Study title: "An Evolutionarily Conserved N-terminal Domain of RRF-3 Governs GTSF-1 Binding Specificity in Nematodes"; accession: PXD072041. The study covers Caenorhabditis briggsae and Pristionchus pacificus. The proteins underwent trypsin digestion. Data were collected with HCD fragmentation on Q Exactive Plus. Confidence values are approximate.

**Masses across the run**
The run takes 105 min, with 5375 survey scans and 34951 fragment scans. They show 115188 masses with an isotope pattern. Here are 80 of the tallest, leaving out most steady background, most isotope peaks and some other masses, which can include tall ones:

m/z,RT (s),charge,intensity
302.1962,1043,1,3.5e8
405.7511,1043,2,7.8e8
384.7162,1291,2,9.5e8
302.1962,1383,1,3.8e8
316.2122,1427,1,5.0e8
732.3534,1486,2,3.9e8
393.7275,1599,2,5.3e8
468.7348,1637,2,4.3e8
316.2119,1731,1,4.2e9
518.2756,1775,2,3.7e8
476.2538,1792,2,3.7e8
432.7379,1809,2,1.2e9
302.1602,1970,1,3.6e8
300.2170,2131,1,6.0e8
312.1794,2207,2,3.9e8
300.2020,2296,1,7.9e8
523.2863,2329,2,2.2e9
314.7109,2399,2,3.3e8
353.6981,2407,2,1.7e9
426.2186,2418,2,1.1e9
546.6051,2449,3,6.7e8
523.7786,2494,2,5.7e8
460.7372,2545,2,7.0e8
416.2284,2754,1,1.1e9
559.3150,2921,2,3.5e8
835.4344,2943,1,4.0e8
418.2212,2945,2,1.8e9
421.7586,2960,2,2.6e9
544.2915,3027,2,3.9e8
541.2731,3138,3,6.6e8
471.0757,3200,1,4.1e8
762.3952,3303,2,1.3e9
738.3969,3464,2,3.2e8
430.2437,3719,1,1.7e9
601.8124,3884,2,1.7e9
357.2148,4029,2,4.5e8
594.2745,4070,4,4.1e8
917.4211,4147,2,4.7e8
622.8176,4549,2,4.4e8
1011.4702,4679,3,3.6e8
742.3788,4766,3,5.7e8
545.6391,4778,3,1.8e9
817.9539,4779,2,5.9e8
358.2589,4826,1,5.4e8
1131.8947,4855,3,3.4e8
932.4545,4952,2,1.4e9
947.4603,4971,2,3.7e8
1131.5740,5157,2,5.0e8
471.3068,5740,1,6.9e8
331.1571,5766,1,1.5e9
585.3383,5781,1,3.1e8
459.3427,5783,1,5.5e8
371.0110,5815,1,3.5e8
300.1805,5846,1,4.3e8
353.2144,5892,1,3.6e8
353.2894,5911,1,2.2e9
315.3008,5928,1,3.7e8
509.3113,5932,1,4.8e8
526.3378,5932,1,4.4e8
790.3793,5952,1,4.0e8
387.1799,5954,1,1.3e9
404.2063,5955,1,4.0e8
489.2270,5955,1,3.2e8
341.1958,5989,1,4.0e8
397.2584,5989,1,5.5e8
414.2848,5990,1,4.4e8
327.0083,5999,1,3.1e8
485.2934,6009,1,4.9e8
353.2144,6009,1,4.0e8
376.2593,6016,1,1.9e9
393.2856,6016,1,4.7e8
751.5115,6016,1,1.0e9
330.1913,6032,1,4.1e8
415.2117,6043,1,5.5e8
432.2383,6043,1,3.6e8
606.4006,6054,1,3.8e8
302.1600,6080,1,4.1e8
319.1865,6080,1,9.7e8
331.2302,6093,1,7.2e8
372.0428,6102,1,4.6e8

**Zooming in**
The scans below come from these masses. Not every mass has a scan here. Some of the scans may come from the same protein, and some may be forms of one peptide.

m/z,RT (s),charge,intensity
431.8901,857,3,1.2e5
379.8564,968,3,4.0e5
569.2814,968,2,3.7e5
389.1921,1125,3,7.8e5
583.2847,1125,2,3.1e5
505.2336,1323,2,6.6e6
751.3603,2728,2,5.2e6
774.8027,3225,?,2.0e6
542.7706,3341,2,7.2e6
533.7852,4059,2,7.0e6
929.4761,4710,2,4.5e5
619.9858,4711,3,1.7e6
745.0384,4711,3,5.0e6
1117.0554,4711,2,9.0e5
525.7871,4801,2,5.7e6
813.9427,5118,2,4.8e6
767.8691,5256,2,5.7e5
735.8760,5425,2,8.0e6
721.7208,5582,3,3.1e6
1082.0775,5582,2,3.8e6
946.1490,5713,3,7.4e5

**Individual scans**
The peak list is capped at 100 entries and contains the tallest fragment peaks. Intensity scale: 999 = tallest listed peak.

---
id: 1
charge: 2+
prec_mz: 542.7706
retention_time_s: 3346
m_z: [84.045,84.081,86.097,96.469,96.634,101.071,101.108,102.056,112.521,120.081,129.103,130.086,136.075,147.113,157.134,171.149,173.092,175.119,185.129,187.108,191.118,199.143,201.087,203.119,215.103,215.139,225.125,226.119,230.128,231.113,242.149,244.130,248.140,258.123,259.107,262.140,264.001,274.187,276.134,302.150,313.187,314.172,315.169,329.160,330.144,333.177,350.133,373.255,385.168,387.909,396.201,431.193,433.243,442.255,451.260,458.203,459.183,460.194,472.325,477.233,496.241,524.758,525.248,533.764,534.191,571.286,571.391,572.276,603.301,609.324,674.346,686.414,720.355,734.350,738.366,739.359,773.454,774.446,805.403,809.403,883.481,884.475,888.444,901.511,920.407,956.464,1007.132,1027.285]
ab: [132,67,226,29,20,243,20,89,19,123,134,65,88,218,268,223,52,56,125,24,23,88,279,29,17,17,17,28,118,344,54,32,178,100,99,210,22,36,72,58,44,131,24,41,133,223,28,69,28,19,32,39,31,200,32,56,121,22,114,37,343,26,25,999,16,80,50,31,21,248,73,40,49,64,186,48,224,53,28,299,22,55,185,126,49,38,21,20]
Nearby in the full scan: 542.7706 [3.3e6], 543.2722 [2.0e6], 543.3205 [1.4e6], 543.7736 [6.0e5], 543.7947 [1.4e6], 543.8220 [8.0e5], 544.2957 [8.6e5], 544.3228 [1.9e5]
Labelled peaks:
m/z 533.76: precursor-H2O²⁺
m/z 496.24: y4
m/z 809.40: y7
m/z 201.09: int AE
m/z 609.32: y5
m/z 101.07: a1
m/z 86.10: immonium L/I
m/z 333.18: y3
m/z 147.11: y1
m/z 262.14: y2
m/z 738.37: y6
m/z 248.14: a2
m/z 129.10: y1-H2O
m/z 330.14: b3-NH3
m/z 84.05: immonium E-H2O
m/z 314.17: int AEI
m/z 120.08: immonium F
m/z 459.18: b4-NH3
m/z 258.12: b2-H2O
m/z 259.11: b2-NH3
m/z 102.06: immonium E
m/z 136.08: immonium Y
m/z 571.29: b5-H2O
m/z 276.13: b2
m/z 84.08: immonium K-NH3
m/z 130.09: y1-NH3
m/z 734.35: b6-H2O
m/z 458.20: b4-H2O
m/z 173.09: int AE-CO
m/z 720.36: y6-H2O
m/z 920.41: b8-H2O
m/z 329.16: b3-H2O
m/z 956.46: y8
m/z 477.23: int AEIY
m/z 244.13: y2-H2O
m/z 396.20: y7-H2O²⁺
m/z 572.28: b5-NH3
m/z 350.13: int YAD
m/z 315.17: y3-H2O
m/z 101.11: immonium K
Likeliest peptide: QFAEIYADK
Assignment confidence: very strong
Source protein: Pyruvate kinase (WBGene00108891, A0A2A6BV53, Pristionchus pacificus)

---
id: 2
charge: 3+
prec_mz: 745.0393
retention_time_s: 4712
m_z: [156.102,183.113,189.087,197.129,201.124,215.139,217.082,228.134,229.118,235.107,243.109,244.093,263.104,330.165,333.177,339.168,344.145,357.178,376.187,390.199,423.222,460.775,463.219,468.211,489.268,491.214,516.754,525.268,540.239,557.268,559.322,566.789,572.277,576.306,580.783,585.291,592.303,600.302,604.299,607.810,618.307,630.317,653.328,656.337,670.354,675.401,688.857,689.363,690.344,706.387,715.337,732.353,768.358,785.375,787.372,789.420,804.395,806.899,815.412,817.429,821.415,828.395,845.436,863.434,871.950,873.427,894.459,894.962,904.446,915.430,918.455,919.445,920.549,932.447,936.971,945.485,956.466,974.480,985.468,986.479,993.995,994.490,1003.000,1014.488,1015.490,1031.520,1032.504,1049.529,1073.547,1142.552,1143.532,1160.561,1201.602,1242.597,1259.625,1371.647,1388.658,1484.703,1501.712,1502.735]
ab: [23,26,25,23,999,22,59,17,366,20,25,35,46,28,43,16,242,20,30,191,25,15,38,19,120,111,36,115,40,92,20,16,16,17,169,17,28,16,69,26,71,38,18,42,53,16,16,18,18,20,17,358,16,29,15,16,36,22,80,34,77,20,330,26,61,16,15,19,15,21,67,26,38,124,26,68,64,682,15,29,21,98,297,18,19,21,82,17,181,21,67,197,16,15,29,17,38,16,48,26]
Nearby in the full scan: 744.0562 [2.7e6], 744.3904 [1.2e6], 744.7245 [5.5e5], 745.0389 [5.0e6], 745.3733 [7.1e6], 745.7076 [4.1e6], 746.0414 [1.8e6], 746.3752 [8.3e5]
Labelled peaks:
m/z 201.12: a2
m/z 974.48: y9
m/z 229.12: b2
m/z 732.35: y7
m/z 845.44: y8
m/z 1003.00: y18²⁺
m/z 344.15: b3
m/z 1160.56: b10
m/z 390.20: y4
m/z 1073.55: y10
m/z 580.78: b10²⁺
m/z 489.27: y5
m/z 491.21: b4
m/z 994.49: y18-NH3²⁺
m/z 1032.50: b9
m/z 815.41: y15²⁺
m/z 618.31: y6
m/z 604.30: b5
m/z 945.49: y17²⁺
m/z 1143.53: b10-NH3
m/z 918.46: b8
m/z 956.47: y9-H2O
m/z 871.95: y16²⁺
m/z 1501.71: y14
m/z 263.10: int DF
m/z 333.18: y3
m/z 1388.66: b12
m/z 630.32: b11²⁺
m/z 463.22: a4
m/z 516.75: b9²⁺
m/z 244.09: int EN
m/z 376.19: int IDF
m/z 1259.63: b11
m/z 592.30: y11-H2O²⁺
m/z 936.97: y17-NH3²⁺
m/z 863.43: y16-NH3²⁺
m/z 423.22: y8²⁺
m/z 243.11: int NQ
m/z 806.90: y15-NH3²⁺
m/z 994.00: y18-H2O²⁺
m/z 1142.55: b10-H2O
m/z 235.11: int DF-CO
m/z 357.18: int QVE
m/z 1015.49: b9-H2O M+1
m/z 1014.49: b9-H2O
m/z 1371.65: b12-NH3
m/z 576.31: a5
m/z 228.13: int QV
m/z 1201.60: y11
m/z 339.17: int QVE-H2O
m/z 600.30: y6-H2O
m/z 789.42: b7
m/z 1242.60: b11-NH3
Likeliest peptide: DIDFIKGENQVEINEVGGEK
Assignment confidence: very strong
Source protein: Pyruvate kinase (WBGene00108891, A0A2A6BV53, Pristionchus pacificus)

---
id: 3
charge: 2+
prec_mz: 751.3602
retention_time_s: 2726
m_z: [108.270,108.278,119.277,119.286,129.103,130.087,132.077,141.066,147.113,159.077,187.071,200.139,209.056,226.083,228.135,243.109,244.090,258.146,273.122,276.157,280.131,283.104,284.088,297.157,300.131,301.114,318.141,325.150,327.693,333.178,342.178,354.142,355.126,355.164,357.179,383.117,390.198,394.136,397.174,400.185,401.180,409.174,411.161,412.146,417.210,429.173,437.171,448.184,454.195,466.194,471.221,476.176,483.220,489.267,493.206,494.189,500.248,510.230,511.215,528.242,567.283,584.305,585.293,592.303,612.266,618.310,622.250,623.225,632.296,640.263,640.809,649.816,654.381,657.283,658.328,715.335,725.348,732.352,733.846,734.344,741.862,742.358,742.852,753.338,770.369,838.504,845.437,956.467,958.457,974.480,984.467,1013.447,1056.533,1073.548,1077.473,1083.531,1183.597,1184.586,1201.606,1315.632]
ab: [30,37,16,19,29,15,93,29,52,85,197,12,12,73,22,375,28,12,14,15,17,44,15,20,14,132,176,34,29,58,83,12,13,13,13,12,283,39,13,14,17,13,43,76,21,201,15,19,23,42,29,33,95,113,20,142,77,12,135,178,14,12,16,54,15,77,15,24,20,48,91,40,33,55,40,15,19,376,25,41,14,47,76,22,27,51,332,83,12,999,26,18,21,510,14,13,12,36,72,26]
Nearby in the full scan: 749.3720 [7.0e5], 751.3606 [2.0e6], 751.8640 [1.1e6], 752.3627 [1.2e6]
Against scan 2, the neutral mass is about 731.39 Da lighter. The peaks in common include that scan's y4, y5, y6, y7, y8, y9, y10 and y11. Shifted by that mass: that scan's b9 to 301.11 (b3 here), b10 to 429.17 (b4 here), b11 to 528.24 (b5 here), b12 to 657.28 (b6 here).
Labelled peaks:
m/z 974.48: y9
m/z 1073.55: y10
m/z 732.35: y7
m/z 243.11: int NQ
m/z 845.44: y8
m/z 390.20: y4
m/z 429.17: b4
m/z 187.07: b2
m/z 528.24: b5
m/z 511.22: b5-NH3
m/z 301.11: b3
m/z 489.27: y5
m/z 159.08: a2
m/z 956.47: y9-H2O
m/z 342.18: int NQV
m/z 618.31: y6
m/z 500.25: a5
m/z 412.15: b4-NH3
m/z 742.85: precursor-NH3²⁺
m/z 1201.61: y11
m/z 333.18: y3
m/z 657.28: b6
m/z 592.30: y11-H2O²⁺
m/z 147.11: y1
m/z 640.26: b6-NH3
m/z 742.36: precursor-H2O²⁺
m/z 283.10: b3-H2O
m/z 411.16: b4-H2O
m/z 658.33: y12²⁺
m/z 649.82: y12-NH3²⁺
m/z 1184.59: y11-NH3
m/z 129.10: y1-H2O
m/z 471.22: int ENQV
m/z 770.37: b7
m/z 228.14: int QV
m/z 753.34: b7-NH3
m/z 1013.45: b9
m/z 401.18: a4
m/z 284.09: b3-NH3
m/z 130.09: y1-NH3
m/z 276.16: y2
m/z 400.19: int NEVG
m/z 273.12: a3
m/z 357.18: int QVE
m/z 258.15: y2-H2O
m/z 1183.60: y11-H2O
m/z 510.23: b5-H2O
m/z 200.14: int QV-CO
Likeliest peptide: GENQVEINEVGGEK
Assignment confidence: very strong
Source protein: Pyruvate kinase (WBGene00108891, A0A2A6BV53, Pristionchus pacificus)

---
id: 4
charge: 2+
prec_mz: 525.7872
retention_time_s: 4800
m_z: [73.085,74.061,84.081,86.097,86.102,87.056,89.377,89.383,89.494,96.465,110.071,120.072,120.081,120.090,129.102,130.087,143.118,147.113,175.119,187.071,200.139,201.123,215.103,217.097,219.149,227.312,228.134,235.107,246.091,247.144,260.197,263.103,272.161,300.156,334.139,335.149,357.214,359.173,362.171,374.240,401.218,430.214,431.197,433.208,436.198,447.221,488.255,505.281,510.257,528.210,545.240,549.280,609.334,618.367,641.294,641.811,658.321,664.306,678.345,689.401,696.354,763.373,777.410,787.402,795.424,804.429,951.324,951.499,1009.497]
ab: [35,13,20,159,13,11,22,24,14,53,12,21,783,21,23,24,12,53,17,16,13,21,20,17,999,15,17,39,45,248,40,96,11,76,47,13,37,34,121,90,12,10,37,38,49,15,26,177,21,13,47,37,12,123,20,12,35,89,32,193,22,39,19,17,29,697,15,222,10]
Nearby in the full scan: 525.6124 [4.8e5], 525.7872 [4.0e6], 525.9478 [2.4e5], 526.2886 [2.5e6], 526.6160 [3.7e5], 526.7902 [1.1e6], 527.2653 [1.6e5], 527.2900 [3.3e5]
Labelled peaks:
m/z 219.15: a2
m/z 120.08: immonium F
m/z 804.43: y7
m/z 247.14: b2
m/z 951.50: y8
m/z 689.40: y6
m/z 505.28: y4
m/z 86.10: immonium L/I
m/z 618.37: y5
m/z 362.17: b3
m/z 263.10: int FD
m/z 374.24: y3
m/z 300.16: int DAI
m/z 147.11: y1
m/z 334.14: int FDA
m/z 246.09: int MN
m/z 260.20: y2
m/z 235.11: int FD-CO
m/z 433.21: b4
m/z 357.21: y3-NH3
m/z 431.20: int DAIM
m/z 359.17: int IMN
m/z 488.26: y4-NH3
m/z 130.09: y1-NH3
m/z 129.10: y1-H2O
m/z 84.08: immonium K-NH3
m/z 228.13: int NI
m/z 787.40: y7-NH3
m/z 187.07: int DA
m/z 447.22: int FDAI
m/z 200.14: int NI-CO
m/z 87.06: immonium N
m/z 430.21: int AIMN
Likeliest peptide: VFDAIMNIK
Assignment confidence: weak
Other contenders: VFDAIMNLK, weak
Mass alone cannot separate the I and L versions.
Source protein: Pyruvate kinase (WBGene00108891, A0A2A6BV53, Pristionchus pacificus)

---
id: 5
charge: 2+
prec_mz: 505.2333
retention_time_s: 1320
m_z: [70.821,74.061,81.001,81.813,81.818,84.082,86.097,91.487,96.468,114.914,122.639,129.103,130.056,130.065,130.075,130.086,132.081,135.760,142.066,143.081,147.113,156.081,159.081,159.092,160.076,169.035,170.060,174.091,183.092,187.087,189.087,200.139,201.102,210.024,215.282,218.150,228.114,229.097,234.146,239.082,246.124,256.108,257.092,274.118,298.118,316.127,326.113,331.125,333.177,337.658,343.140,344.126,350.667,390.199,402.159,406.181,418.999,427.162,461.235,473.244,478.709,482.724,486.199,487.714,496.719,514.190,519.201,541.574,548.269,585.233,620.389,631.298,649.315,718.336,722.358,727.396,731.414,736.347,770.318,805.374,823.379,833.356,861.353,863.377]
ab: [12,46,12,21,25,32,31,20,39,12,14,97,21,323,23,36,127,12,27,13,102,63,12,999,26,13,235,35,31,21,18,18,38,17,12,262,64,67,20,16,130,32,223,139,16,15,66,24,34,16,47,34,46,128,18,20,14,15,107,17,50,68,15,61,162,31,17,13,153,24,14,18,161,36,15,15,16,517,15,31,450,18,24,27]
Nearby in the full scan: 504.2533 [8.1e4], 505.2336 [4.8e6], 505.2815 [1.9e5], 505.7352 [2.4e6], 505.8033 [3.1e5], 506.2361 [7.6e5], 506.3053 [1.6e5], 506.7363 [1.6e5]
Labelled peaks:
m/z 159.09: immonium W
m/z 736.35: y8
m/z 823.38: y9
m/z 218.15: y2
m/z 496.72: precursor-NH3²⁺
m/z 649.32: y7
m/z 548.27: y6
m/z 274.12: b2
m/z 246.12: a2
m/z 390.20: y4
m/z 461.24: y5
m/z 147.11: y1
m/z 129.10: y1-H2O
m/z 343.14: b3-H2O
m/z 74.06: immonium T
m/z 130.09: y1-NH3
m/z 718.34: y8-H2O
m/z 333.18: y3
m/z 84.08: immonium K-NH3
m/z 256.11: b2-H2O
m/z 805.37: y9-H2O
m/z 331.13: int SAGD
m/z 189.09: int ST
m/z 200.14: y2-H2O
m/z 631.30: y7-H2O
Likeliest peptide: WSSTSAGDAK
Assignment confidence: very strong
Source protein: Pyruvate kinase (WBGene00108891, A0A2A6BV53, Pristionchus pacificus)

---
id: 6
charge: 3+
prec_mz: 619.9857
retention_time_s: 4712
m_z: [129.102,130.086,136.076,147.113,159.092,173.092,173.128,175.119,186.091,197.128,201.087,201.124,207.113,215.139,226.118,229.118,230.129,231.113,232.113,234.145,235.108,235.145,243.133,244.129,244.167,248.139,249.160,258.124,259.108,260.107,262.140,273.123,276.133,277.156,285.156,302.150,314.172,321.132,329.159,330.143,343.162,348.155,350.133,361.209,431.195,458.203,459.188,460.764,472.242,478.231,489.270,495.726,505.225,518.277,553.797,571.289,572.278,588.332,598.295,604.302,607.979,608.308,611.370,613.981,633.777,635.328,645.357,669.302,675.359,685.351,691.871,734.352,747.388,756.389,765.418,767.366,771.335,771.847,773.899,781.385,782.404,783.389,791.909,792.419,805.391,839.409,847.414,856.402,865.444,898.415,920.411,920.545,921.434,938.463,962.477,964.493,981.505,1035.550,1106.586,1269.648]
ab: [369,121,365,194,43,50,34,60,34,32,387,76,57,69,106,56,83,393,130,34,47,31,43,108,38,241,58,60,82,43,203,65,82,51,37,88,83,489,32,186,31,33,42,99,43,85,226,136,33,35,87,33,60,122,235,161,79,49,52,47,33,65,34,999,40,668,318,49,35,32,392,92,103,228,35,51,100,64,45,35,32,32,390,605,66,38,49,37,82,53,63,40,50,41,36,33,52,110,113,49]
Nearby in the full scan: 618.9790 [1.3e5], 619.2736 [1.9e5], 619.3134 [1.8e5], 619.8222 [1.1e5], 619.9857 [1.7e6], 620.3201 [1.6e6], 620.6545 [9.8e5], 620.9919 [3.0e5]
Relative to scan 1, the neutral mass is about 773.41 Da heavier. Shared peaks include that scan's b2, y1 and y2. Shifted by that mass: that scan's y3 to 1106.59 (y10 here), y4 to 1269.65 (y11 here).
Labelled peaks:
m/z 613.98: precursor-H2O³⁺
m/z 635.33: y11²⁺
m/z 792.42: y7
m/z 691.87: y12²⁺
m/z 791.91: y14²⁺
m/z 201.09: int AE
m/z 129.10: y1-H2O
m/z 136.08: immonium Y
m/z 645.36: y6
m/z 248.14: a2
m/z 553.80: y10²⁺
m/z 756.39: y13²⁺
m/z 459.19: b4-NH3
m/z 262.14: y2
m/z 147.11: y1
m/z 330.14: b3-NH3
m/z 571.29: b5-H2O
m/z 460.76: y8²⁺
m/z 518.28: y9²⁺
m/z 130.09: y1-NH3
m/z 1106.59: y10
m/z 1035.55: y9
m/z 244.13: y2-H2O
m/z 747.39: y13-H2O²⁺
m/z 361.21: y3
m/z 734.35: b6-H2O
m/z 489.27: y4
m/z 458.20: b4-H2O
m/z 314.17: int AEI
m/z 276.13: b2
m/z 865.44: y15²⁺
m/z 259.11: b2-NH3
m/z 572.28: b5-NH3
m/z 215.14: int EI-CO
m/z 805.39: b7-H2O
m/z 920.41: b8-H2O
m/z 258.12: b2-H2O
m/z 249.16: int IY-CO
m/z 207.11: int YA-CO
m/z 598.30: b10-H2O²⁺
m/z 277.16: int IY
m/z 173.09: int AE-CO
m/z 1269.65: y11
m/z 588.33: y5
m/z 847.41: b15-H2O²⁺
m/z 235.11: int YA
m/z 243.13: int EI
m/z 350.13: int YAD
m/z 285.16: int GVQ
m/z 478.23: int YADK
m/z 348.16: int FAE
m/z 472.24: y4-NH3
m/z 329.16: b3-H2O
m/z 685.35: b12²⁺
m/z 783.39: y14-NH3²⁺
m/z 343.16: int QVD
Likeliest peptide: QFAEIYADKFGVQVDK
Assignment confidence: very strong
Source protein: Pyruvate kinase (WBGene00108891, A0A2A6BV53, Pristionchus pacificus)

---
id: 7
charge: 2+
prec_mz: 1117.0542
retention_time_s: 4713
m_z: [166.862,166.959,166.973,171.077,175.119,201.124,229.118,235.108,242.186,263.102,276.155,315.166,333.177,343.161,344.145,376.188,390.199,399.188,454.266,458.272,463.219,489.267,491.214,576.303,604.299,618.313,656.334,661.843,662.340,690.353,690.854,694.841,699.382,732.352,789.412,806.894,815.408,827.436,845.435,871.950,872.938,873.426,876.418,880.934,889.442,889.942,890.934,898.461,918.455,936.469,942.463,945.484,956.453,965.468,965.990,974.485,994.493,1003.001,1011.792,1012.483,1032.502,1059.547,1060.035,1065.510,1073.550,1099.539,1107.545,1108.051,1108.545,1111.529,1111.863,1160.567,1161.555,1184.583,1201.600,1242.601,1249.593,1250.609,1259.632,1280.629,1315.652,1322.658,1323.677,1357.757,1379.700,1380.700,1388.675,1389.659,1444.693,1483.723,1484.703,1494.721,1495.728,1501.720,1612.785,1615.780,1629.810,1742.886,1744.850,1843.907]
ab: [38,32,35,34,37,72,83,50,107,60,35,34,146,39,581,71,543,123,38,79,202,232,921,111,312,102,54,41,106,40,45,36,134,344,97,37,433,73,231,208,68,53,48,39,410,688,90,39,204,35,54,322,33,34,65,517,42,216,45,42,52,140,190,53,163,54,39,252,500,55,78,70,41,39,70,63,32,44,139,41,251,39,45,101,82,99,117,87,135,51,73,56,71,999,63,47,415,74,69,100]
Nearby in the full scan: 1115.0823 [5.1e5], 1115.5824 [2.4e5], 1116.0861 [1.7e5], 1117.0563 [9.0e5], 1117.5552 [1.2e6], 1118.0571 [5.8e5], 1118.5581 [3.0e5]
The same neutral mass as scan 2, at another charge and at about the same time. Recurring here: that scan's y9, y10, y11, y14, y15²⁺, y16²⁺, y17²⁺ and y18²⁺.
Labelled peaks:
m/z 1501.72: y14
m/z 491.21: b4
m/z 344.15: b3
m/z 390.20: y4
m/z 974.49: y9
m/z 1108.55: precursor-NH3²⁺
m/z 815.41: y15²⁺
m/z 1629.81: y15
m/z 732.35: y7
m/z 945.48: y17²⁺
m/z 604.30: b5
m/z 1108.05: precursor-H2O²⁺
m/z 1315.65: y12
m/z 489.27: y5
m/z 845.44: y8
m/z 1003.00: y18²⁺
m/z 871.95: y16²⁺
m/z 918.46: b8
m/z 463.22: a4
m/z 1073.55: y10
m/z 333.18: y3
m/z 1059.55: y19²⁺
m/z 1259.63: b11
m/z 1444.69: y13
m/z 1388.68: b12
m/z 576.30: a5
m/z 242.19: int IK
m/z 618.31: y6
m/z 1843.91: b16
m/z 789.41: b7
m/z 229.12: b2
m/z 1742.89: y16
m/z 1484.70: b13-NH3
m/z 827.44: y8-H2O
m/z 201.12: a2
m/z 376.19: int IDF
m/z 1160.57: b10
m/z 1201.60: y11
m/z 1744.85: b15
m/z 872.94: b15²⁺
m/z 1612.79: y15-NH3
m/z 1242.60: b11-NH3
m/z 263.10: int DF
m/z 942.46: b17-NH3²⁺
m/z 1032.50: b9
m/z 1483.72: b13-H2O
m/z 235.11: int DF-CO
m/z 1615.78: b14
m/z 994.49: y18-NH3²⁺
m/z 1184.58: y11-NH3
m/z 343.16: int NEV
m/z 806.89: y15-NH3²⁺
m/z 694.84: b12²⁺
m/z 936.47: y17-H2O²⁺
m/z 276.16: y2
m/z 315.17: y3-H2O
Likeliest peptide: DIDFIKGENQVEINEVGGEK
Assignment confidence: very strong
Source protein: Pyruvate kinase (WBGene00108891, A0A2A6BV53, Pristionchus pacificus)

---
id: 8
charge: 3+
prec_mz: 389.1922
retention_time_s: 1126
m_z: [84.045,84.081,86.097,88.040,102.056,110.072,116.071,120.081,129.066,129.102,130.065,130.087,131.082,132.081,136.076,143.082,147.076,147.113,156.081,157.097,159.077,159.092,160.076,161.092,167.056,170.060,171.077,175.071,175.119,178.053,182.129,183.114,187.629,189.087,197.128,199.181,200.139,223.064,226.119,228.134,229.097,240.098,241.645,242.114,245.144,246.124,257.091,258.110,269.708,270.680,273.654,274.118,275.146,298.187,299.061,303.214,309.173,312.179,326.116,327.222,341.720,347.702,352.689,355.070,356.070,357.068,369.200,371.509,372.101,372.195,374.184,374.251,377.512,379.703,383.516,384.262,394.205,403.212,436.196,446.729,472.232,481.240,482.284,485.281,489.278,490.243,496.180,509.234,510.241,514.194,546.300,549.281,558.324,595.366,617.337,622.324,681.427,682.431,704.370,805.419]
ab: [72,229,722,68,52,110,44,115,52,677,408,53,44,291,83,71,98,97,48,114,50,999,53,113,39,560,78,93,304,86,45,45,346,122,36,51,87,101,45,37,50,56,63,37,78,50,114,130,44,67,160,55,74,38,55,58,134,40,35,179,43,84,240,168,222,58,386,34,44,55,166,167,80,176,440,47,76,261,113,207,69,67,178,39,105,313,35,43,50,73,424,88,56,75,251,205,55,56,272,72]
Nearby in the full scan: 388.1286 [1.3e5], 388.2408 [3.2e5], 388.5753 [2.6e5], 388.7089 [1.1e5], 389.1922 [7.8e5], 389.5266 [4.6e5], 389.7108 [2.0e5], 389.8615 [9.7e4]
Against scan 5, the neutral mass is about 156.10 Da heavier. The peaks in common include that scan's b2. Shifted by that mass: that scan's y1 to 303.21 (y2 here), y2 to 374.25 (y3 here), y3 to 489.28 (y4 here), y4 to 546.30 (y5 here), y5 to 617.34 (y6 here).
Labelled peaks:
m/z 159.09: immonium W
m/z 383.52: precursor-NH3³⁺
m/z 546.30: y5
m/z 187.63: y3²⁺
m/z 490.24: y10²⁺
m/z 175.12: y1
m/z 704.37: y7
m/z 403.21: y8²⁺
m/z 617.34: y6
m/z 352.69: y7²⁺
m/z 84.08: immonium K-NH3
m/z 446.73: y9²⁺
m/z 374.25: y3
m/z 273.65: y5²⁺
m/z 309.17: y6²⁺
m/z 489.28: y4
m/z 245.14: y4²⁺
m/z 394.21: y8-H2O²⁺
m/z 805.42: y8
m/z 88.04: immonium D
m/z 481.24: y10-H2O²⁺
m/z 303.21: y2
m/z 274.12: b2
m/z 246.12: a2
Likeliest peptide: WSSTSAGDAKR
Assignment confidence: very strong
Source protein: Pyruvate kinase (WBGene00108891, A0A2A6BV53, Pristionchus pacificus)

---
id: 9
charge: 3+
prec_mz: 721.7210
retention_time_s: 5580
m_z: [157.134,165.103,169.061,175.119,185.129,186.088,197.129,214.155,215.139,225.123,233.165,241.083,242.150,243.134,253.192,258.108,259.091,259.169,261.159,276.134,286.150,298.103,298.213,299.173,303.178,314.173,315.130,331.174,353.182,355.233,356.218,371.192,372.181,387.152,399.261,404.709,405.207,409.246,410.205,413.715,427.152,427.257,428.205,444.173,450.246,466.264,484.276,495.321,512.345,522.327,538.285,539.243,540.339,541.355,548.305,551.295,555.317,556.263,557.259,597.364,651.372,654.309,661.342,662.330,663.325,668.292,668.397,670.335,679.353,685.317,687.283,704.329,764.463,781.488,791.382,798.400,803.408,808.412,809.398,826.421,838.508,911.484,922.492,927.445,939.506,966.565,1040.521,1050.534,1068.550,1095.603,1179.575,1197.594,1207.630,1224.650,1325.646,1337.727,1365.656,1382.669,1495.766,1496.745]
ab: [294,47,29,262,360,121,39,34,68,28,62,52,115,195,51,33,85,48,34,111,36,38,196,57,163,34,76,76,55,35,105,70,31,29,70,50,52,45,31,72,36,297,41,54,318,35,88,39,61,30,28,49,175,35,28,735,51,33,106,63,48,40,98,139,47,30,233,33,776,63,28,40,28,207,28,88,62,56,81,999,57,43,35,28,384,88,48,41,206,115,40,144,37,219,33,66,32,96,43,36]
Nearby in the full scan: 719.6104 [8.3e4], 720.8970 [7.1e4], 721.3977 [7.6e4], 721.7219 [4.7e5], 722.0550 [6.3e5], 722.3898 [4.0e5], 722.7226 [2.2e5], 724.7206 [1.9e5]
Labelled peaks:
m/z 826.42: y6
m/z 679.35: y5
m/z 551.30: y4
m/z 939.51: y7
m/z 185.13: b2
m/z 450.25: y3
m/z 427.26: b4
m/z 157.13: a2
m/z 175.12: y1
m/z 668.40: b6
m/z 1224.65: b11
m/z 781.49: b7
m/z 1068.55: y8
m/z 298.21: b3
m/z 243.13: int LE
m/z 540.34: b5
m/z 303.18: y2
m/z 1197.59: y9
m/z 662.33: y5-NH3
m/z 186.09: int GQ
m/z 1095.60: b10
m/z 242.15: int LQ
m/z 276.13: int FQ
m/z 356.22: int LLE
m/z 661.34: y5-H2O
m/z 1382.67: y11
m/z 966.57: b9
m/z 484.28: int LELQ
m/z 259.09: int EE
m/z 809.40: y6-NH3
m/z 315.13: int GQE
m/z 331.17: y5-H2O²⁺
m/z 413.72: y6²⁺
m/z 399.26: a4
m/z 371.19: int ELQ
m/z 215.14: int LE-CO
m/z 1337.73: b12
m/z 803.41: y13-H2O²⁺
m/z 233.17: int LF-CO
m/z 512.35: a5
m/z 299.17: int QLG
m/z 838.51: b8
m/z 808.41: y6-H2O
m/z 353.18: int ELQ-H2O
m/z 444.17: int GQEE
m/z 405.21: y6-H2O²⁺ M+1
m/z 241.08: int EE-H2O
m/z 404.71: y6-H2O²⁺
m/z 651.37: b6-NH3
m/z 663.33: y10²⁺
m/z 409.25: b4-H2O
m/z 1495.77: y12
m/z 1050.53: y8-H2O
m/z 1179.58: y9-H2O
m/z 1207.63: b11-NH3
m/z 286.15: y2-NH3
m/z 355.23: int LQL
m/z 261.16: int LF
m/z 214.16: int LQ-CO
m/z 1325.65: y10
m/z 258.11: int QE
m/z 1365.66: y11-NH3
m/z 522.33: b5-H2O
m/z 387.15: int QEE
m/z 225.12: int LE-H2O
m/z 764.46: b7-NH3
Likeliest peptide: ALLELQLGQEELFQTFQR
Assignment confidence: very strong
Source protein: Pyruvate kinase (WBGene00108891, A0A2A6BV53, Pristionchus pacificus)

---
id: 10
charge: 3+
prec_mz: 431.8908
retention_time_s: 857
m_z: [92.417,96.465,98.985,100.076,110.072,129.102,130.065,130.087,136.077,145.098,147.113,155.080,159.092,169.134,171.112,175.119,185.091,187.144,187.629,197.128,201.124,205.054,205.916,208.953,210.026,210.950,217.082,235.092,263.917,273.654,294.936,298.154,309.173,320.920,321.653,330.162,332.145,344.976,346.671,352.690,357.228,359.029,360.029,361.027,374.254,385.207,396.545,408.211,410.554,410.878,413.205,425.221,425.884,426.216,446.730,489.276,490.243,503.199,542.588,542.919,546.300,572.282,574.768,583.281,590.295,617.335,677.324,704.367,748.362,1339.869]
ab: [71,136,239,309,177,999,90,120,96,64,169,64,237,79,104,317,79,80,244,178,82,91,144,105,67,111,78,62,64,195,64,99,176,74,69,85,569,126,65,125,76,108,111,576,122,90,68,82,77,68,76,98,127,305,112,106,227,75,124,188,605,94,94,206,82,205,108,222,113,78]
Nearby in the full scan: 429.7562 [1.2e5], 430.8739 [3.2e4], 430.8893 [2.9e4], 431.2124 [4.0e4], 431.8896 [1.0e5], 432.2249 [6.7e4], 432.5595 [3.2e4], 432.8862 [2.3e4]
Against scan 8, the neutral mass is about 128.10 Da heavier. Recurring here: scan 8's y5, y5²⁺, y6, y6²⁺, y7, y7²⁺, y9²⁺ and y10²⁺.
Labelled peaks:
m/z 546.30: y5
m/z 175.12: y1
m/z 426.22: precursor-NH3³⁺
m/z 187.63: y3²⁺
m/z 159.09: immonium W
m/z 490.24: y10²⁺
m/z 704.37: y7
m/z 583.28: y11²⁺
m/z 617.34: y6
m/z 273.65: y5²⁺
m/z 309.17: y6²⁺
m/z 425.88: precursor-H2O³⁺
m/z 352.69: y7²⁺
m/z 374.25: y3
m/z 748.36: b7
m/z 446.73: y9²⁺
m/z 677.32: b6
m/z 489.28: y4
m/z 298.15: b2-NH3
m/z 572.28: b5-H2O
m/z 574.77: y11-NH3²⁺
m/z 330.16: b6-H2O²⁺
m/z 590.30: b5
m/z 357.23: y3-NH3
Likeliest peptide: KWSSTSAGDAKR
Assignment confidence: very strong
Source protein: Pyruvate kinase (WBGene00108891, A0A2A6BV53, Pristionchus pacificus)

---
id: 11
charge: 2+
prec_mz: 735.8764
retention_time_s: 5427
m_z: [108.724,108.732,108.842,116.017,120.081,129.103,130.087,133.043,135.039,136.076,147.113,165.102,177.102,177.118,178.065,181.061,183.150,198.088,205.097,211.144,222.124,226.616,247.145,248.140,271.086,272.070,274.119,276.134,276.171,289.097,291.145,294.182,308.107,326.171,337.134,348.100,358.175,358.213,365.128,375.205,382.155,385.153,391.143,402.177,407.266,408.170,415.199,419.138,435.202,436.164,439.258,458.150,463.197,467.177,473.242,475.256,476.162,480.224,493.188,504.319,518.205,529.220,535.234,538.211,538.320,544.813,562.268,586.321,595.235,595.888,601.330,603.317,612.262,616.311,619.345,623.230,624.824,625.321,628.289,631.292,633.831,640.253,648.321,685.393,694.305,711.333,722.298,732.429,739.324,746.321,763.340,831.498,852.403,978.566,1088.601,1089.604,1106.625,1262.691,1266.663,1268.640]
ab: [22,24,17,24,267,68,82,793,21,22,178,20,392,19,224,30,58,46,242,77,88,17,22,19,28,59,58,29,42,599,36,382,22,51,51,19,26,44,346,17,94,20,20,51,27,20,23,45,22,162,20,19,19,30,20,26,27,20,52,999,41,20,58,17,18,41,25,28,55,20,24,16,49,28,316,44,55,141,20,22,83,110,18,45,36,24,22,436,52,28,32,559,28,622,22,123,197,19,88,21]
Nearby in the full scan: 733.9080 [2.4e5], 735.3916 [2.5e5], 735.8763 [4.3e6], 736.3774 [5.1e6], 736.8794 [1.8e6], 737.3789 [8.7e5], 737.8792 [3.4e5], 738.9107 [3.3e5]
Labelled peaks:
m/z 504.32: y4
m/z 133.04: immonium C(cam)
m/z 978.57: y8
m/z 289.10: int C(+57.02)Q
m/z 831.50: y7
m/z 732.43: y6
m/z 177.10: a2
m/z 294.18: y2
m/z 365.13: b3
m/z 619.35: y5
m/z 120.08: immonium F
m/z 205.10: b2
m/z 1106.63: y9
m/z 147.11: y1
m/z 436.16: int FC(+57.02)Q
m/z 625.32: y10-NH3²⁺
m/z 1089.60: y9-NH3
m/z 640.25: b5
m/z 1266.66: y10
m/z 633.83: y10²⁺
m/z 130.09: y1-NH3
m/z 211.14: int PI
m/z 129.10: y1-H2O
m/z 183.15: int PI-CO
m/z 535.23: int C(+57.02)QFV
m/z 624.82: y10-H2O²⁺
m/z 493.19: b4
m/z 739.32: b6
m/z 337.13: a3
m/z 326.17: int LDP
m/z 612.26: a5
m/z 623.23: b5-NH3
m/z 358.21: int PIF
m/z 276.17: y2-H2O
m/z 544.81: y9-H2O²⁺
m/z 276.13: int QF
m/z 852.40: b7
m/z 407.27: y3
m/z 476.16: b4-NH3
m/z 475.26: int FVLD
m/z 601.33: y5-H2O
m/z 711.33: a6
m/z 308.11: int FC(+57.02)
m/z 247.15: int FV
m/z 722.30: b6-NH3
m/z 439.26: int LDPI
m/z 473.24: int DPIF
m/z 248.14: int QF-CO
m/z 375.21: int QFV
Likeliest peptide: GFC(+57.02)QFVLDPIFK
Assignment confidence: very strong
Source protein: Pyruvate kinase (WBGene00108891, A0A2A6BV53, Pristionchus pacificus)

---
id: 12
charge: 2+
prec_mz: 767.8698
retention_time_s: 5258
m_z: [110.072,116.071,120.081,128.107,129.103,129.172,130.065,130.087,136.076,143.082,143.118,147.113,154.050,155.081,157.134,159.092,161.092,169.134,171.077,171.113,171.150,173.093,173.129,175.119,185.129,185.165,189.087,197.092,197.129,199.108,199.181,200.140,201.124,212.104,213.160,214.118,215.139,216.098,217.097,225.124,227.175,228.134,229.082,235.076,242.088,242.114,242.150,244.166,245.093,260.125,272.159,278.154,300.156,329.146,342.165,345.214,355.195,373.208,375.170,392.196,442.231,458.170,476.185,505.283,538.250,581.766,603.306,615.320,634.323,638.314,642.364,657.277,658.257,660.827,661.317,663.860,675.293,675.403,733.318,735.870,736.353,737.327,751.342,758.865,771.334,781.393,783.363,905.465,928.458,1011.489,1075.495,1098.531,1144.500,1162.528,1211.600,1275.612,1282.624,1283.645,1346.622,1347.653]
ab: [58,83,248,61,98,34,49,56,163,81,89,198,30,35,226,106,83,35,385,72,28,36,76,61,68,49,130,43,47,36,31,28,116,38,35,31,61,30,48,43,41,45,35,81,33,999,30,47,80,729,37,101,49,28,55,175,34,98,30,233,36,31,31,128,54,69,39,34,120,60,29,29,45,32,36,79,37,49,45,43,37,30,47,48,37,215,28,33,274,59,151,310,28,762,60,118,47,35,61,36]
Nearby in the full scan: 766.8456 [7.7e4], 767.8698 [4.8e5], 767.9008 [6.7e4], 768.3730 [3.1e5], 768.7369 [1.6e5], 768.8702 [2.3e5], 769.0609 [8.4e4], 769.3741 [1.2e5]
Labelled peaks:
m/z 242.11: b3-H2O
m/z 1162.53: y9
m/z 260.13: b3
m/z 171.08: b2-H2O
m/z 1098.53: y9-CH4SO
m/z 928.46: y7
m/z 120.08: immonium F
m/z 392.20: y3
m/z 157.13: int AI-CO
m/z 781.39: y6
m/z 147.11: y1
m/z 345.21: a4
m/z 1075.50: y8
m/z 189.09: b2
m/z 505.28: y4
m/z 634.32: y5
m/z 1275.61: y10
m/z 201.12: int IS
m/z 278.15: y2
m/z 129.10: y1-H2O
m/z 373.21: b4
m/z 161.09: a2
m/z 235.08: int SM(+15.99)
m/z 173.13: int IS-CO
m/z 581.77: y9²⁺
m/z 185.13: int AI
m/z 638.31: y10²⁺
m/z 130.09: y1-NH3
m/z 538.25: y8²⁺
m/z 758.87: precursor-H2O²⁺
m/z 228.13: int LN
m/z 735.87: precursor-CH4SO²⁺
m/z 272.16: int AIS
m/z 442.23: b5-H2O
m/z 173.09: int TA
m/z 155.08: int TA-H2O
m/z 355.20: b4-H2O
m/z 375.17: y3-NH3
m/z 200.14: int LN-CO
Likeliest peptide: STAISM(+15.99)FFELNMK
Assignment confidence: very strong
Source protein: Pyruvate kinase (WBGene00108891, A0A2A6BV53, Pristionchus pacificus)

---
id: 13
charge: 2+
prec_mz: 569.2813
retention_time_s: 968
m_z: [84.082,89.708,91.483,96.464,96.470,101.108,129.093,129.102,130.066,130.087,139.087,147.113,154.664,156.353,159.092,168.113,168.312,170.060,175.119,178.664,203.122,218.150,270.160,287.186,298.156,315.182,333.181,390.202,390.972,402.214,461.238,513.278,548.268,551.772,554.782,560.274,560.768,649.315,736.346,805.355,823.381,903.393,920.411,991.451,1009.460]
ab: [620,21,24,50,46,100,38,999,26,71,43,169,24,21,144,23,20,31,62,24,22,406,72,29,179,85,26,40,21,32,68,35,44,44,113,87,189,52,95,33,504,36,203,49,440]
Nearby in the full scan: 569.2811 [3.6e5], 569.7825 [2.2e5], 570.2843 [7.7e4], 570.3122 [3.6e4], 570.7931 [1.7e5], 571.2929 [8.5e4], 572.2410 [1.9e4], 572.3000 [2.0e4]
Relative to scan 5, the neutral mass is about 128.10 Da heavier. Shared peaks include scan 5's y2, y3, y4, y5, y6, y7, y8 and y9. Moved by the same mass: that scan's b2 to 402.21 (b3 here).
Labelled peaks:
m/z 129.10: y1-H2O
m/z 84.08: immonium K-NH3
m/z 823.38: y9
m/z 1009.46: y10
m/z 218.15: y2
m/z 920.41: b9
m/z 560.77: precursor-NH3²⁺
m/z 298.16: b2-NH3
m/z 147.11: y1
m/z 159.09: immonium W
m/z 101.11: a1
m/z 736.35: y8
m/z 560.27: precursor-H2O²⁺
m/z 315.18: b2
m/z 130.09: y1-NH3
m/z 461.24: y5
m/z 649.32: y7
m/z 991.45: b10
m/z 548.27: y6
m/z 390.20: y4
m/z 903.39: b9-NH3
m/z 402.21: b3
m/z 287.19: a2
m/z 333.18: y3
Likeliest peptide: KWSSTSAGDAK
Assignment confidence: very strong
Source protein: Pyruvate kinase (WBGene00108891, A0A2A6BV53, Pristionchus pacificus)

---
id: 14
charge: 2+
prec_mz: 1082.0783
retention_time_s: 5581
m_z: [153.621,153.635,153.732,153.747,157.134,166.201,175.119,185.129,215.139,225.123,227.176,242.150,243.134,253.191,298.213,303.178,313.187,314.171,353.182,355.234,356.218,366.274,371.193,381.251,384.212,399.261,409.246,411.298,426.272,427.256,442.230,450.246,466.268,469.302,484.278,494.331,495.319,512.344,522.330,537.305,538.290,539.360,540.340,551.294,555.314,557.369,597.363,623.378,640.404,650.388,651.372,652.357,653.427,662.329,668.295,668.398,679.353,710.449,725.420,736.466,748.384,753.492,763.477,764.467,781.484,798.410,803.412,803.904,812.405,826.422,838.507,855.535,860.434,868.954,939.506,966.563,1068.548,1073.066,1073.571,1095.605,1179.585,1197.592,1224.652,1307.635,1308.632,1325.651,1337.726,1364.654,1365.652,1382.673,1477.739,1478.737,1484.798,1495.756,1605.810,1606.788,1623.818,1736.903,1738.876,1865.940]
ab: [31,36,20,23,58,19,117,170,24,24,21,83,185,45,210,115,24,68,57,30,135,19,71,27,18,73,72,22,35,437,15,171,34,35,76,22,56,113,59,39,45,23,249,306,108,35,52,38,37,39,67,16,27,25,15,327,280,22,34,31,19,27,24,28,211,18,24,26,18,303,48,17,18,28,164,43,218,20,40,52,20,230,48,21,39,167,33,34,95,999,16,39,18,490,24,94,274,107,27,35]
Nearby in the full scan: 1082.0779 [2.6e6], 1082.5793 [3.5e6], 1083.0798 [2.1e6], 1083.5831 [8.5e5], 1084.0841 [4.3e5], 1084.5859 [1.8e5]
The same neutral mass as scan 9, in a different charge state and at about the same time. Recurring here: scan 9's y5, y6, y7, y8, y9, y10, y11 and y12.
Labelled peaks:
m/z 1382.67: y11
m/z 1495.76: y12
m/z 427.26: b4
m/z 668.40: b6
m/z 551.29: y4
m/z 826.42: y6
m/z 679.35: y5
m/z 1623.82: y13
m/z 540.34: b5
m/z 1197.59: y9
m/z 1068.55: y8
m/z 781.48: b7
m/z 298.21: b3
m/z 243.13: int LE
m/z 450.25: y3
m/z 185.13: b2
m/z 1325.65: y10
m/z 939.51: y7
m/z 356.22: int LLE
m/z 175.12: y1
m/z 303.18: y2
m/z 512.34: a5
m/z 1736.90: y14
m/z 1365.65: y11-NH3
m/z 1606.79: y13-NH3
m/z 242.15: int LQ
m/z 484.28: int LELQ
m/z 399.26: a4
m/z 409.25: b4-H2O
m/z 371.19: int ELQ
m/z 651.37: b6-NH3
m/z 522.33: b5-H2O
m/z 157.13: a2
m/z 353.18: int ELQ-H2O
m/z 1095.61: b10
m/z 1224.65: b11
m/z 838.51: b8
m/z 966.56: b9
m/z 1073.57: precursor-NH3²⁺
m/z 650.39: b6-H2O
m/z 1478.74: y12-NH3
m/z 1308.63: y10-NH3
m/z 640.40: a6
m/z 1865.94: y15
m/z 469.30: int LLEL
m/z 1364.65: y11-H2O
m/z 1337.73: b12
m/z 355.23: int LQL
m/z 868.95: y14²⁺
m/z 753.49: a7
m/z 803.90: y13-NH3²⁺
m/z 662.33: y5-NH3
m/z 225.12: int LE-H2O
m/z 1605.81: y13-H2O
m/z 803.41: y13-H2O²⁺
m/z 215.14: int LE-CO
m/z 763.48: b7-H2O
m/z 1307.64: y10-H2O
m/z 227.18: int LL
m/z 1179.59: y9-H2O
m/z 1073.07: precursor-H2O²⁺
m/z 748.38: y12²⁺
m/z 812.41: y13²⁺
m/z 860.43: y14-NH3²⁺
m/z 1484.80: b13
m/z 1477.74: y12-H2O
Likeliest peptide: ALLELQLGQEELFQTFQR
Assignment confidence: very strong
Source protein: Pyruvate kinase (WBGene00108891, A0A2A6BV53, Pristionchus pacificus)

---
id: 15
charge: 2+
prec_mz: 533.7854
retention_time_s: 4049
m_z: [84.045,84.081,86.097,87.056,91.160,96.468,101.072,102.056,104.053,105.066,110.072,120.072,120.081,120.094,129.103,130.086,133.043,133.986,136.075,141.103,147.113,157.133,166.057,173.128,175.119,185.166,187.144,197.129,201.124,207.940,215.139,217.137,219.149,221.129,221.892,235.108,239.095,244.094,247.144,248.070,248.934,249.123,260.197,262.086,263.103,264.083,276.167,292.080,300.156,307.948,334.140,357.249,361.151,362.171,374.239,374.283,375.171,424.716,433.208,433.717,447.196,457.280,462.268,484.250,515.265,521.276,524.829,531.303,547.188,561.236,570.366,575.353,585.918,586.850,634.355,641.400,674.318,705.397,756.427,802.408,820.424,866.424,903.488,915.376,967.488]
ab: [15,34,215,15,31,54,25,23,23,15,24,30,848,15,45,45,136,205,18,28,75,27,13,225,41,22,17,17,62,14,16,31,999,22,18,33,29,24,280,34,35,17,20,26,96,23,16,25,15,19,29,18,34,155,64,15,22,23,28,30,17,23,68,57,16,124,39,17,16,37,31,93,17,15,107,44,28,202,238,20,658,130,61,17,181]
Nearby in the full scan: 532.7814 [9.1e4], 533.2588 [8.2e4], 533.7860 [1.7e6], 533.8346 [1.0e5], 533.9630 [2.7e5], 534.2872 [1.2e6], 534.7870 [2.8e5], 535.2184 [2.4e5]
Labelled peaks:
m/z 219.15: a2
m/z 120.08: immonium F
m/z 820.42: y7
m/z 247.14: b2
m/z 756.43: y7-CH4SO
m/z 86.10: immonium L/I
m/z 705.40: y6
m/z 967.49: y8
m/z 362.17: b3
m/z 521.28: y4
m/z 634.36: y5
m/z 263.10: int FD
m/z 147.11: y1
m/z 374.24: y3
m/z 903.49: y8-CH4SO
m/z 484.25: y8²⁺
m/z 130.09: y1-NH3
m/z 129.10: y1-H2O
m/z 641.40: y6-CH4SO
m/z 84.08: immonium K-NH3
m/z 235.11: int FD-CO
m/z 334.14: int FDA
m/z 433.21: b4
m/z 262.09: int M(+15.99)N
m/z 104.05: immonium M
m/z 457.28: y4-CH4SO
m/z 375.17: int IM(+15.99)N
m/z 802.41: y7-H2O
m/z 260.20: y2
m/z 300.16: int DAI
m/z 87.06: immonium N
Likeliest peptide: VFDAIM(+15.99)NIK
Assignment confidence: weak
Other contenders: VFDAIM(+15.99)NLK, weak
Mass alone cannot separate the I and L versions.
Source protein: Pyruvate kinase (WBGene00108891, A0A2A6BV53, Pristionchus pacificus)
Another precursor seems to contribute: SLC(+57.02)MLSVTR [z=2] - y1 175.12, b2 201.12, y2 276.17, b3 361.15, y4 462.27, y5 575.35, y7 866.42

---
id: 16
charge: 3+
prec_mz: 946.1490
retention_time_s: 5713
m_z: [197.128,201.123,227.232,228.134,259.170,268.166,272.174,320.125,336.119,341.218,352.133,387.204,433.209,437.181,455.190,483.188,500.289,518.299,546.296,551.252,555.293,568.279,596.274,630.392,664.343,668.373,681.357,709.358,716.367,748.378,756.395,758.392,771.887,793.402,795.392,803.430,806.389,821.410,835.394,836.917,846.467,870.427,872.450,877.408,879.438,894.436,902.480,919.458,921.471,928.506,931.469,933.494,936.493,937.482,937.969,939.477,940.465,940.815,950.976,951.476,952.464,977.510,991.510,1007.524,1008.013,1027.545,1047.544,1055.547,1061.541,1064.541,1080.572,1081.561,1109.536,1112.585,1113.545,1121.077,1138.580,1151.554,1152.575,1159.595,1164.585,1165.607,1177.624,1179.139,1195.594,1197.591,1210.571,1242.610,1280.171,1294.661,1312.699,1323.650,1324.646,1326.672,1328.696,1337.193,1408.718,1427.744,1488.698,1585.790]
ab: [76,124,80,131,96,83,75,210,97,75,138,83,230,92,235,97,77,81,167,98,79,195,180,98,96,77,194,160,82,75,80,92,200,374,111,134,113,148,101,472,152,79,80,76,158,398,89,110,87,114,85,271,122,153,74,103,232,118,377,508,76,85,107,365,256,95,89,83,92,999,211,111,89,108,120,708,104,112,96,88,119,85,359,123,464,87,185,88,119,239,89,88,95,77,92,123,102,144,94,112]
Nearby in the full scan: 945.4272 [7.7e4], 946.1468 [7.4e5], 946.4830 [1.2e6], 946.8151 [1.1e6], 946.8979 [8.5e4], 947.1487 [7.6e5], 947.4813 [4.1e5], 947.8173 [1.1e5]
Labelled peaks:
m/z 1064.54: y20²⁺
m/z 1121.08: y21²⁺
m/z 951.48: y18²⁺ M+1
m/z 836.92: y16²⁺
m/z 1195.59: y11
m/z 894.44: y17²⁺
m/z 950.98: y18²⁺
m/z 793.40: y15²⁺
m/z 1007.52: y19²⁺
m/z 1177.62: y22²⁺
m/z 933.49: y9
m/z 1294.66: y12
m/z 455.19: a4
m/z 940.47: precursor-NH3³⁺
m/z 433.21: int N(+0.98)GFL
m/z 1080.57: y10
m/z 320.13: int N(+0.98)GF
m/z 771.89: b14²⁺
m/z 568.28: a5
m/z 681.36: a6
m/z 596.27: b5
m/z 709.36: b6
m/z 846.47: y8
m/z 821.41: b15²⁺
m/z 228.13: int IN
m/z 201.12: int VT
m/z 1337.19: y25²⁺
m/z 936.49: b8
m/z 1164.59: b10
m/z 1585.79: y15
m/z 919.46: b8-NH3
m/z 1112.59: y21-NH3²⁺
m/z 630.39: y6
m/z 483.19: b4
m/z 336.12: b3
m/z 1055.55: y20-H2O²⁺
m/z 716.37: y13²⁺
m/z 870.43: b16-NH3²⁺
m/z 952.46: b17²⁺
m/z 341.22: int LIN
Likeliest peptide: YN(+0.98)GFLINLIDSPGHVDFSSEVTAALR
Assignment confidence: very strong
Source protein: Pyruvate kinase (WBGene00108891, A0A2A6BV53, Pristionchus pacificus)

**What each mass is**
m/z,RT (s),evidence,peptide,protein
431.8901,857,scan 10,KWSSTSAGDAKR,Pyruvate kinase (A0A2A6BV53)
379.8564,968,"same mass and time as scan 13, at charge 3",KWSSTSAGDAK,Pyruvate kinase (A0A2A6BV53)
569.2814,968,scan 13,KWSSTSAGDAK,Pyruvate kinase (A0A2A6BV53)
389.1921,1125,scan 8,WSSTSAGDAKR,Pyruvate kinase (A0A2A6BV53)
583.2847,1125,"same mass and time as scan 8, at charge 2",WSSTSAGDAKR,Pyruvate kinase (A0A2A6BV53)
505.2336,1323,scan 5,WSSTSAGDAK,Pyruvate kinase (A0A2A6BV53)
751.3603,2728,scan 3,GENQVEINEVGGEK,Pyruvate kinase (A0A2A6BV53)
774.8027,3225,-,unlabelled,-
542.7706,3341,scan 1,QFAEIYADK,Pyruvate kinase (A0A2A6BV53)
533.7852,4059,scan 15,VFDAIM(+15.99)NIK (I or L uncertain),Pyruvate kinase (A0A2A6BV53)
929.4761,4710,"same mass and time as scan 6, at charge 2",QFAEIYADKFGVQVDK,Pyruvate kinase (A0A2A6BV53)
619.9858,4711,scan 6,QFAEIYADKFGVQVDK,Pyruvate kinase (A0A2A6BV53)
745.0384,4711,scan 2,DIDFIKGENQVEINEVGGEK,Pyruvate kinase (A0A2A6BV53)
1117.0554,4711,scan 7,DIDFIKGENQVEINEVGGEK,Pyruvate kinase (A0A2A6BV53)
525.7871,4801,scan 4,VFDAIMNIK (I or L uncertain),Pyruvate kinase (A0A2A6BV53)
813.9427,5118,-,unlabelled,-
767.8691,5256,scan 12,STAISM(+15.99)FFELNMK,Pyruvate kinase (A0A2A6BV53)
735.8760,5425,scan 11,GFC(+57.02)QFVLDPIFK,Pyruvate kinase (A0A2A6BV53)
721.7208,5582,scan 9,ALLELQLGQEELFQTFQR,Pyruvate kinase (A0A2A6BV53)
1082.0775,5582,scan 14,ALLELQLGQEELFQTFQR,Pyruvate kinase (A0A2A6BV53)
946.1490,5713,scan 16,YN(+0.98)GFLINLIDSPGHVDFSSEVTAALR,Pyruvate kinase (A0A2A6BV53)

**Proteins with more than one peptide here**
- Scans 1, 2, 3, 4, 5, 6, 7, 8, 9, 10, 11, 12, 13, 14, 15 and 16: 13 peptides of Pyruvate kinase (WBGene00108891, A0A2A6BV53, Pristionchus pacificus). These scans cover residues 72-104, 107-132, 175-192, 238-253 and 270-302 of its 1440 residues.